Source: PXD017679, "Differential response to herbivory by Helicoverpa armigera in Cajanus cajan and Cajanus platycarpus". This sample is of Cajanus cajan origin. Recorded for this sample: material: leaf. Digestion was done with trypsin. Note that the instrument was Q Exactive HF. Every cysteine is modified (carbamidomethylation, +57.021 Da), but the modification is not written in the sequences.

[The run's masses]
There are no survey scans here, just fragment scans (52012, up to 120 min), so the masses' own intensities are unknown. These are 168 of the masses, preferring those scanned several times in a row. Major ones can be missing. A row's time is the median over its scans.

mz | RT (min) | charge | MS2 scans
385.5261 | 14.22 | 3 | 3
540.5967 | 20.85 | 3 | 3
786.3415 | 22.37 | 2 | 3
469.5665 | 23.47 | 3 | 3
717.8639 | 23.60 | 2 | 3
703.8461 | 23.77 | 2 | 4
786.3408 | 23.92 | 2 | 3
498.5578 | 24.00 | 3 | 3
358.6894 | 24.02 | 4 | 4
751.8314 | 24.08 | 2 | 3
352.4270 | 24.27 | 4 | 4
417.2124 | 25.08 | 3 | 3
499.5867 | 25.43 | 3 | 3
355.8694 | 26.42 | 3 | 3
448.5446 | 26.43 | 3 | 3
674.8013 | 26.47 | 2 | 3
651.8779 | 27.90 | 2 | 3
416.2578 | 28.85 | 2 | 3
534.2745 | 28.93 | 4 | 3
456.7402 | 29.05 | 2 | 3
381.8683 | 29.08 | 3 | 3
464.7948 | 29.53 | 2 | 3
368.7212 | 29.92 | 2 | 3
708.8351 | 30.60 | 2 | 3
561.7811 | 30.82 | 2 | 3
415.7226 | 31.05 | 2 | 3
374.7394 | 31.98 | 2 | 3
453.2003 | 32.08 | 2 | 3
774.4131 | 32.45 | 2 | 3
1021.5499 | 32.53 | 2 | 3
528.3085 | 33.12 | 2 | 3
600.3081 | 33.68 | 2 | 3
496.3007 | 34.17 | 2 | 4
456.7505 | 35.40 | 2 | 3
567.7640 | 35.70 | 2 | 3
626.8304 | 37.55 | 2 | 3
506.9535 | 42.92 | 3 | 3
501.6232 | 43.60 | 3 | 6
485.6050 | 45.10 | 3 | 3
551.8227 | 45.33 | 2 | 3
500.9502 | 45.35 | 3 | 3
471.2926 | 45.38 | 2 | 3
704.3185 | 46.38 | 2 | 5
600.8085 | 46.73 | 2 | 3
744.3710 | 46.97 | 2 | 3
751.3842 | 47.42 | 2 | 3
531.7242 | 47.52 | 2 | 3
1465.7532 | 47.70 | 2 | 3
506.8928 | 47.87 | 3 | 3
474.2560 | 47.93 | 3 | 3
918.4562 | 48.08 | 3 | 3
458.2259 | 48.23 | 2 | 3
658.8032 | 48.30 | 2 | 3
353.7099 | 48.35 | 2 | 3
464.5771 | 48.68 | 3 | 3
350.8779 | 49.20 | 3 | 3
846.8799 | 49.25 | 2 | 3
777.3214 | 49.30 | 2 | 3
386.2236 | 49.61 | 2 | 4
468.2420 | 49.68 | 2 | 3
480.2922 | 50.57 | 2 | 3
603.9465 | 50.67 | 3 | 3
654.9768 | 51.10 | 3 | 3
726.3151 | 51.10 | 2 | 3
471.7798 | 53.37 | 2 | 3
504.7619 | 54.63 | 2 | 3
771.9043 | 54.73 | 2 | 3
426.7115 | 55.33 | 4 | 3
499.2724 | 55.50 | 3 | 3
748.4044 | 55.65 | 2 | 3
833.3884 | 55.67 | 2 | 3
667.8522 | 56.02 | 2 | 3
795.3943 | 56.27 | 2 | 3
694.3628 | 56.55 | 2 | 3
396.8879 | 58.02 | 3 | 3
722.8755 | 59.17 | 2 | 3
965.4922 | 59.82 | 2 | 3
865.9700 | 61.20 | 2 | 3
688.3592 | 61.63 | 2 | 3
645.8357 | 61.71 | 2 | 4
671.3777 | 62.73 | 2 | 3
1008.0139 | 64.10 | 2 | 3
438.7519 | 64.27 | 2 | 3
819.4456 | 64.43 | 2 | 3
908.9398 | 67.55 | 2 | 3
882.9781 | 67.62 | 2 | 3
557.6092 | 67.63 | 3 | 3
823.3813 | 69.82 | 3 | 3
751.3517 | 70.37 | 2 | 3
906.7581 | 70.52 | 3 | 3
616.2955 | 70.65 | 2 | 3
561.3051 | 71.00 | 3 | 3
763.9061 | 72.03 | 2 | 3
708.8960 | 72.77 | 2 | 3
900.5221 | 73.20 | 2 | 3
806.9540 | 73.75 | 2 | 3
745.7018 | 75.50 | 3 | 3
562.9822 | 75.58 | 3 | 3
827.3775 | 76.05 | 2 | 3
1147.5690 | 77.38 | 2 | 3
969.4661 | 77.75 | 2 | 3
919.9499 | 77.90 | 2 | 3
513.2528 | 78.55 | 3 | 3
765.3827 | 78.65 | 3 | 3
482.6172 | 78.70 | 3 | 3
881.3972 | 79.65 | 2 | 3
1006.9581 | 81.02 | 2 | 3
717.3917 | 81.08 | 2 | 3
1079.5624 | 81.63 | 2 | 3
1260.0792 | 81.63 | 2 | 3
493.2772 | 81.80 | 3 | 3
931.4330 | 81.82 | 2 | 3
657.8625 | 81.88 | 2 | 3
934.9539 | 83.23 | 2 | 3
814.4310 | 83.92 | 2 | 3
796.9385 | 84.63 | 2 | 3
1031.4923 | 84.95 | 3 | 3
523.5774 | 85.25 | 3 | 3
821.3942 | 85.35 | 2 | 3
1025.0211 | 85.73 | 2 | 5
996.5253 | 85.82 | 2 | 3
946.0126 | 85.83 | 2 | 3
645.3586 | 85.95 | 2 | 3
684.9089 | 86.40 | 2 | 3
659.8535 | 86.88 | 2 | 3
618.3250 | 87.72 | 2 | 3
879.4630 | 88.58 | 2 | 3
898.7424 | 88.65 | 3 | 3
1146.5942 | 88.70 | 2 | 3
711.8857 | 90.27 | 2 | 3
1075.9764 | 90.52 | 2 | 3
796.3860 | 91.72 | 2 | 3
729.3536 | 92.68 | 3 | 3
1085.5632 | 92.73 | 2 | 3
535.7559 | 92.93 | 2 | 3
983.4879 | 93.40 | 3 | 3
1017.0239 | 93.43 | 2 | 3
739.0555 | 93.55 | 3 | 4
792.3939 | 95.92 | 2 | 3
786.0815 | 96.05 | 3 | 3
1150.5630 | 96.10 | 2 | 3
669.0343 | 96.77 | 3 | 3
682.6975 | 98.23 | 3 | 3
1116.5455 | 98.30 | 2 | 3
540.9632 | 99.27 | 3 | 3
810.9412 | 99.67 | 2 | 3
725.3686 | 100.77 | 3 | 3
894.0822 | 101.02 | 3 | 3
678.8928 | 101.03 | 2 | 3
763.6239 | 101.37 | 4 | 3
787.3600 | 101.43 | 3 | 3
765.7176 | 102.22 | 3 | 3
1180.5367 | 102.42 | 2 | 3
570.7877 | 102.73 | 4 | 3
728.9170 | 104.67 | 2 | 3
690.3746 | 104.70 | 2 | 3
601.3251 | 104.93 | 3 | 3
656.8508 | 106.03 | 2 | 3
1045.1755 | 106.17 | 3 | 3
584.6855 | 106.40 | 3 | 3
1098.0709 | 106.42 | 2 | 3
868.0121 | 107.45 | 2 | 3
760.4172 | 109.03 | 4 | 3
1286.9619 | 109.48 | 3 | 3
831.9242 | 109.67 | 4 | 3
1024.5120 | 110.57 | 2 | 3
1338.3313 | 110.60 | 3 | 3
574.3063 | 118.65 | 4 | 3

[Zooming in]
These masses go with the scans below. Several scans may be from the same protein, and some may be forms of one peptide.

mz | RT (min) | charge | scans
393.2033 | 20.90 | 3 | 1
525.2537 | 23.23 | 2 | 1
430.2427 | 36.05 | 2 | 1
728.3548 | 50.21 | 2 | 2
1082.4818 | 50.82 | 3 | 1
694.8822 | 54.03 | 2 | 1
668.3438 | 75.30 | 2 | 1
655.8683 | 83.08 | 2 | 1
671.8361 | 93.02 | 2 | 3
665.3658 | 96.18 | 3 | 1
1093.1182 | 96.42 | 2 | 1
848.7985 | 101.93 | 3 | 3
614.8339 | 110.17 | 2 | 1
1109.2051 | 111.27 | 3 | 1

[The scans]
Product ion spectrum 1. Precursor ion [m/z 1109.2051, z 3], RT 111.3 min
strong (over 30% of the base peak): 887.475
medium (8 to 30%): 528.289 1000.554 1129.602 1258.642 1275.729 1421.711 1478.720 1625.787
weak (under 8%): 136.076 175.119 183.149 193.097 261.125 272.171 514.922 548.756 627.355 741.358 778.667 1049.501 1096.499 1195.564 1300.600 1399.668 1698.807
Assignments: 887.48 y9, 1129.60 y11, 1258.64 y12, 1478.72 y14, 528.29 y6, 1000.55 y10, 1625.79 y15, 1421.71 y13, 627.36 y7, 1399.67 b13, 272.17 y2, 1300.60 b12, 136.08 imm(Y), 1698.81 b16, 175.12 y1, 741.36 b14-NH3^2+, 261.13 PY internal
What it could be: {"GFPLSTPSHFNDVVEAFGYEELPYVGGAAPR picked at isotope +2": "90%"}
From: Clavaminate synthase-like protein At3g21360 family (KK1_000448, A0A151SHM5)

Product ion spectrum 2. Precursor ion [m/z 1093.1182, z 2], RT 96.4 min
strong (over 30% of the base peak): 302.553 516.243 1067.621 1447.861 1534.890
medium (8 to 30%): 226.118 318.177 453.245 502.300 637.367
Assignments: 1067.62 y10, 1447.86 y14, 1534.89 y15, 637.37 PQQVIA internal, 453.25 PQQV internal, 318.18 y3, 226.12 PQ internal, 502.30 y5
What it could be: {"VSYTTVSPLGLPQQVIAINGK": "90%"}
From: Monocopper oxidase-like protein SKS1 (KK1_035593, A0A151RKB0)

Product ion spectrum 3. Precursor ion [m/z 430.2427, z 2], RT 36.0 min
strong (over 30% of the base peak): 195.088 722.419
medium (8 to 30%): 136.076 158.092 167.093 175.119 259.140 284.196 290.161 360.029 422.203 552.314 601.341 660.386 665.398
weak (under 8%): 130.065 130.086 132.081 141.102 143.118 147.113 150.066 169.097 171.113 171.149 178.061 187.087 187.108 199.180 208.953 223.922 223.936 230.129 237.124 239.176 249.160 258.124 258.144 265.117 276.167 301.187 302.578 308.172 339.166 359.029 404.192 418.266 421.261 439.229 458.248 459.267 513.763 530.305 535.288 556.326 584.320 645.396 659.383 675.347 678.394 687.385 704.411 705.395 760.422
Assignments: 722.42 y6, 195.09 b2, 175.12 y1, 665.40 y5, 552.31 y4, 290.16 b3-H2O, 136.08 imm(Y), 259.14 y2-NH3, 167.09 a2, 284.20 GLL internal, 158.09 y1-NH3, 422.20 y3-NH3, 308.17 b3, 439.23 y3, 143.12 GL-CO internal, 265.12 YT internal, 171.11 GL internal, 584.32 b5, 705.40 y6-NH3, 276.17 y2, 237.12 YT-CO internal, 704.41 y6-H2O, 535.29 y4-NH3, 556.33 a5
What it could be: {"HGLLYTR": "99%"}
From: Clavaminate synthase-like protein At3g21360 family (KK1_000448, A0A151SHM5)

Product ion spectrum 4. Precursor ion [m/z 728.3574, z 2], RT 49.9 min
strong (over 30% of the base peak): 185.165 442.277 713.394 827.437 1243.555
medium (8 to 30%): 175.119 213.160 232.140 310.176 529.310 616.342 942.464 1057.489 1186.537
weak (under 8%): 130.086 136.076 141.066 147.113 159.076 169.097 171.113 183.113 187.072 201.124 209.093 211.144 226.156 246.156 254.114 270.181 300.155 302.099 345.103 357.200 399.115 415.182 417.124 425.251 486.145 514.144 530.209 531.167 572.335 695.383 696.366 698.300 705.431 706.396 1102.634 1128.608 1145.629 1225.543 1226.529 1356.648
Assignments: 713.39 y7, 1243.56 y12, 185.17 a2, 442.28 y4, 827.44 y8, 1057.49 y10, 942.46 y9, 213.16 b2, 529.31 y5, 616.34 y6, 232.14 y2, 175.12 y1, 1186.54 y11, 187.07 GE internal, 695.38 y7-H2O, 425.25 y4-NH3, 696.37 y7-NH3, 270.18 b3, 357.20 y7^2+, 159.08 GE-CO internal, 1226.53 y12-NH3, 1356.65 y13, 417.12 GEDD internal, 415.18 LGED internal, 211.14 PI internal, 300.16 LGE internal, 171.11 LG internal, 302.10 GED internal, 345.10 DDN internal, 1225.54 y12-H2O
What it could be: {"VLGEDDNPSSPIGR": "99%"}
From: Clavaminate synthase-like protein At3g21360 family (KK1_000448, A0A151SHM5)

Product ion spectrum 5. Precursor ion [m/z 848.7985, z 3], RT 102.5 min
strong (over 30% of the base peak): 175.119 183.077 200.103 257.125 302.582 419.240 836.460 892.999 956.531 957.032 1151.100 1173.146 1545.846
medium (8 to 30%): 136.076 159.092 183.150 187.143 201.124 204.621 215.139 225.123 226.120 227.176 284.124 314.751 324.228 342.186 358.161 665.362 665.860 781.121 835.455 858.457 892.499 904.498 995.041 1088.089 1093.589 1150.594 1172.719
Assignments: none made
What it could be: none found

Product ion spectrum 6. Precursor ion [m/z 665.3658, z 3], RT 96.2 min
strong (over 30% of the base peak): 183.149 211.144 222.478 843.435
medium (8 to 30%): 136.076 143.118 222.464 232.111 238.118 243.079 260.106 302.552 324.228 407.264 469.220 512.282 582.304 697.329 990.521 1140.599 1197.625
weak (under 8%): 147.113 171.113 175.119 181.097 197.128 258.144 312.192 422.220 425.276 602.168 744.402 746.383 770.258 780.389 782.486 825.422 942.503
Assignments: 843.44 y7, 260.11 b2, 1197.63 y11, 324.23 PLL internal, 582.30 PSFHL internal, 1140.60 y10, 232.11 a2, 469.22 PSFH internal, 697.33 PSFHLD internal, 512.28 y4, 746.38 y6, 422.22 y7^2+, 942.50 y8, 425.28 PLLT internal, 147.11 y1, 825.42 y7-H2O
What it could be: {"VCPLLTIGPTVPSFHLDK": "90%"}
From: Glycosyltransferase (KK1_021086, A0A151UC48)

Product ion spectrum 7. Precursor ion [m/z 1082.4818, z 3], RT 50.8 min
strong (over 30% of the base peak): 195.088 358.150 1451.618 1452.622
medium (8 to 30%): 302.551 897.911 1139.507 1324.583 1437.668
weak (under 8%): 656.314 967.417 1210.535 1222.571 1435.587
Assignments: none made
What it could be: none found

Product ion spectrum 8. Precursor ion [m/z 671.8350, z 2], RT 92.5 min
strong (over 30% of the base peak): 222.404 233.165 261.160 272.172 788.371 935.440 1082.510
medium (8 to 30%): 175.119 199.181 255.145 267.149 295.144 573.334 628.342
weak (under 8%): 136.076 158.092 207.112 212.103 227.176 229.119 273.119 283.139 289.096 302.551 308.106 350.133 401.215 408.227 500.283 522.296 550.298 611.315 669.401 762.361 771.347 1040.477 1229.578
Assignments: 272.17 y2, 1082.51 y8, 935.44 y7, 233.17 a2, 788.37 y6, 261.16 b2, 175.12 y1, 267.15 FF-CO internal, 628.34 y5, 255.15 y2-NH3, 295.14 FF internal, 158.09 y1-NH3, 289.10 CQ internal, 408.23 b3, 401.22 y3, 1229.58 y9, 500.28 y4, 308.11 FC internal, 771.35 y6-NH3, 611.32 y5-NH3, 229.12 VE internal
What it could be: {"LFFFCQVEPR": "99%"}
From: Clavaminate synthase-like protein At3g21360 family (KK1_000448, A0A151SHM5)

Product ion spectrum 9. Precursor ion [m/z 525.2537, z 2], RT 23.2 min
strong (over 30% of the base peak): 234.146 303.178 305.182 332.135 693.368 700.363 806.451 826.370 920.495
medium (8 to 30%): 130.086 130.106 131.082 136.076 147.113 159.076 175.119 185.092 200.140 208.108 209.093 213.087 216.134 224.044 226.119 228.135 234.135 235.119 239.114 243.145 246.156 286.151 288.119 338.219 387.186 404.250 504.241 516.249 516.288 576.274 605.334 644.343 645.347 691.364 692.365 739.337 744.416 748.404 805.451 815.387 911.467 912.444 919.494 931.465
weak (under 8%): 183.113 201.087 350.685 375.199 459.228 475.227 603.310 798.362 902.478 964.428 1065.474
Assignments: 700.36 y6, 332.14 b3-H2O, 912.44 y8, 235.12 b2, 246.16 y2, 175.12 y1, 516.25 precursor-H2O^2+, 504.24 y4, 815.39 y7, 350.69 y6^2+, 798.36 y7-NH3, 375.20 y3, 603.31 y5
What it could be: {"HPDPVEEAR": "99%"}
From: NERD domain-containing protein (KK1_025457, A0A151SD20)
Further peaks fit a co-eluting peptide: GTM(+15.99)TTTHSYTGDQR (3+), giving 159.08 b2, 303.18 y2, 475.23 y4, 576.27 y5, 739.34 y6, 826.37 y7

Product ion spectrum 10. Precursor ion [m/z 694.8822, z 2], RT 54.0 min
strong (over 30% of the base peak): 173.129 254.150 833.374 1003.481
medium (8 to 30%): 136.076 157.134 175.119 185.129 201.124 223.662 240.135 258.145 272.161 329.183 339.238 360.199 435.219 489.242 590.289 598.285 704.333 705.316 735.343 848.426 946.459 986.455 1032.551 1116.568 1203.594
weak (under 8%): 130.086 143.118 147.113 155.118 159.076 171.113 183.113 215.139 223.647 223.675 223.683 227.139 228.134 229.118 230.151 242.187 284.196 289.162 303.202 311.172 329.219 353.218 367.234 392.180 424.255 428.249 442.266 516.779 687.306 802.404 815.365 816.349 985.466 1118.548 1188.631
Assignments: 173.13 a2, 258.15 b3, 1032.55 y9, 240.14 b3-H2O, 598.29 y5, 201.12 b2, 329.18 TGVA internal, 136.08 imm(Y), 735.34 y6, 848.43 y7, 435.22 y4, 1188.63 y11, 230.15 a3, 130.09 y1-NH3, 147.11 y1, 183.11 b2-H2O, 428.25 b5, 284.20 VAI internal, 228.13 GVA internal, 516.78 y9^2+
What it could be: {"VTGVAILHYSNSK": "99%"}
From: Monocopper oxidase-like protein SKS1 (KK1_035593, A0A151RKB0)
Further peaks fit a co-eluting peptide: LASIGLENTEANR (2+), giving 175.12 y1, 185.13 b2, 272.16 b3, 289.16 y2, 360.20 y3, 442.27 b5, 489.24 y4, 590.29 y5, 704.33 y6, 833.37 y7, 946.46 y8, 1003.48 y9, 1116.57 y10, 1203.59 y11

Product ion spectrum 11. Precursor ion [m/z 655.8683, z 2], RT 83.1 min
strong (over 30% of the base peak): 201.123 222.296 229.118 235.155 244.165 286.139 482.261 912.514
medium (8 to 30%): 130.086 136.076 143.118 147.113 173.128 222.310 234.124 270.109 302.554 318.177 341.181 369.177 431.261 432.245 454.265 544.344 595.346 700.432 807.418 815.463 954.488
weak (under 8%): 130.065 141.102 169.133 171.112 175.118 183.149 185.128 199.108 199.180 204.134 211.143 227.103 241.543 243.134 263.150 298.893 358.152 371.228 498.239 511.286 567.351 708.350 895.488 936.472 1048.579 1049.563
Assignments: 286.14 b3, 229.12 b2, 912.51 y9, 201.12 a2, 482.26 PDGVL internal, 431.26 y4, 318.18 y3, 130.09 y1-NH3, 369.18 PDGV internal, 143.12 LG-CO internal, 544.34 y5, 147.11 y1, 595.35 PDGVLI internal, 815.46 y8, 270.11 PDG internal, 700.43 y7, 895.49 y9-NH3, 211.14 IP internal, 204.13 y2, 183.15 IP-CO internal, 171.11 LG internal
What it could be: {"DLGIPDGVLINGK": "99%"}
From: Monocopper oxidase-like protein SKS1 (KK1_035593, A0A151RKB0)

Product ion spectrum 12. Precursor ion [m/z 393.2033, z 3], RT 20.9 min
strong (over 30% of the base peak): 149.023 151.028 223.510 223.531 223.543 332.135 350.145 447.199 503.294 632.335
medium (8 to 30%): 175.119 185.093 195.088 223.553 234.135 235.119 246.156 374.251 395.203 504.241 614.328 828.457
Compared with scan 9, this peptide measures about 128.10 Da heavier. The peaks in common include scan 9's b2. Shifted by that mass: that scan's y2 to 374.25 (y3 here), y3 to 503.29 (y4 here), y4 to 632.34 (y5 here), y6 to 828.46 (y7 here).
Assignments: 332.14 b3-H2O, 632.34 y5, 447.20 b4, 503.29 y4, 350.15 b3, 374.25 y3, 614.33 y5-H2O, 235.12 b2, 828.46 y7
What it could be: {"HPDPVEEARK": "99%"}
From: NERD domain-containing protein (KK1_025457, A0A151SD20)

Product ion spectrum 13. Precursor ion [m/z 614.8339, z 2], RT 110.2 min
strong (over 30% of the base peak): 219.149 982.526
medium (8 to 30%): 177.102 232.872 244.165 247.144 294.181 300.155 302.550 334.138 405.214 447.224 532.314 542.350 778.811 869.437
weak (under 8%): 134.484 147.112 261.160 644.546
Assignments: 219.15 a2, 982.53 y8, 869.44 y7, 247.14 b2, 405.21 y3-H2O, 447.22 LGEF internal, 300.16 LGE internal, 294.18 y2, 334.14 GEF internal, 261.16 FL internal, 147.11 y1
What it could be: {"FVLGEFLEFK": "85%"}
From: NERD domain-containing protein (KK1_025457, A0A151SD20)

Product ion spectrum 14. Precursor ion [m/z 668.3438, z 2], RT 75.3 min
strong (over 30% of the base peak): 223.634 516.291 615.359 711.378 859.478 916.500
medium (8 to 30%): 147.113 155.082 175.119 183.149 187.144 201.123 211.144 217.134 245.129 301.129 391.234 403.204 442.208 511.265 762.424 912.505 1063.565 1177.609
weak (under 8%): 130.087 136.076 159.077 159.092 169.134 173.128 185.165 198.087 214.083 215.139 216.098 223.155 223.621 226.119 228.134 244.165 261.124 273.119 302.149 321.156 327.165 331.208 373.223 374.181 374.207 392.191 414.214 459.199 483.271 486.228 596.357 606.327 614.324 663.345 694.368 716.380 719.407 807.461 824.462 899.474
Assignments: 916.50 y8, 859.48 y7, 516.29 y4, 615.36 y5, 175.12 y1, 245.13 PF internal, 403.20 y3, 762.42 y6, 1063.57 y9, 217.13 PF-CO internal, 1177.61 y11, 155.08 GP internal, 899.47 y8-NH3, 273.12 b4, 302.15 FGP internal, 459.20 b6-H2O, 159.08 b2, 216.10 b3, 228.13 IN internal, 198.09 b3-H2O
What it could be: {"ASGGFGPFVINNR": "99%"}
From: Monocopper oxidase-like protein SKS1 (KK1_035593, A0A151RKB0)

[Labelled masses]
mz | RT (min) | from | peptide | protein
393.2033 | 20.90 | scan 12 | HPDPVEEARK | NERD domain-containing protein (A0A151SD20)
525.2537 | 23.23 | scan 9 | HPDPVEEAR | NERD domain-containing protein (A0A151SD20)
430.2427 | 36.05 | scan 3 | HGLLYTR | Clavaminate synthase-like protein At3g21360 family (A0A151SHM5)
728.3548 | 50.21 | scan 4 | VLGEDDNPSSPIGR | Clavaminate synthase-like protein At3g21360 family (A0A151SHM5)
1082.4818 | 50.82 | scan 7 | no label | -
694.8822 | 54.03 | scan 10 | VTGVAILHYSNSK | Monocopper oxidase-like protein SKS1 (A0A151RKB0)
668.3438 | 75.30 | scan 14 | ASGGFGPFVINNR | Monocopper oxidase-like protein SKS1 (A0A151RKB0)
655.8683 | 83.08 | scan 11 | DLGIPDGVLINGK | Monocopper oxidase-like protein SKS1 (A0A151RKB0)
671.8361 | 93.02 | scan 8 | LFFFCQVEPR | Clavaminate synthase-like protein At3g21360 family (A0A151SHM5)
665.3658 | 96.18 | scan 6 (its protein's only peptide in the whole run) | VCPLLTIGPTVPSFHLDK | Glycosyltransferase (A0A151UC48) (rests on one peptide)
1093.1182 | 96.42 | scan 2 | VSYTTVSPLGLPQQVIAINGK | Monocopper oxidase-like protein SKS1 (A0A151RKB0)
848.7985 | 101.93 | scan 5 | no label | -
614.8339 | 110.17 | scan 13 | FVLGEFLEFK | NERD domain-containing protein (A0A151SD20)
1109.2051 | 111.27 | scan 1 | GFPLSTPSHFNDVVEAFGYEELPYVGGAAPR picked at isotope +2 | Clavaminate synthase-like protein At3g21360 family (A0A151SHM5)

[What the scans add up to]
- Scans 1, 3, 4 and 8: 4 peptides of Clavaminate synthase-like protein At3g21360 family (KK1_000448, A0A151SHM5). These scans cover residues 56-86, 121-130 and 161-181 of its 317 residues.
- Scans 2, 10, 11 and 14: 4 peptides of Monocopper oxidase-like protein SKS1 (KK1_035593, A0A151RKB0). These scans cover residues 31-51, 132-144, 182-194 and 300-312 of its 589 residues.
- Scans 9, 12 and 13: 3 peptides of NERD domain-containing protein (KK1_025457, A0A151SD20). These scans cover residues 110-119 and 223-232 of its 322 residues.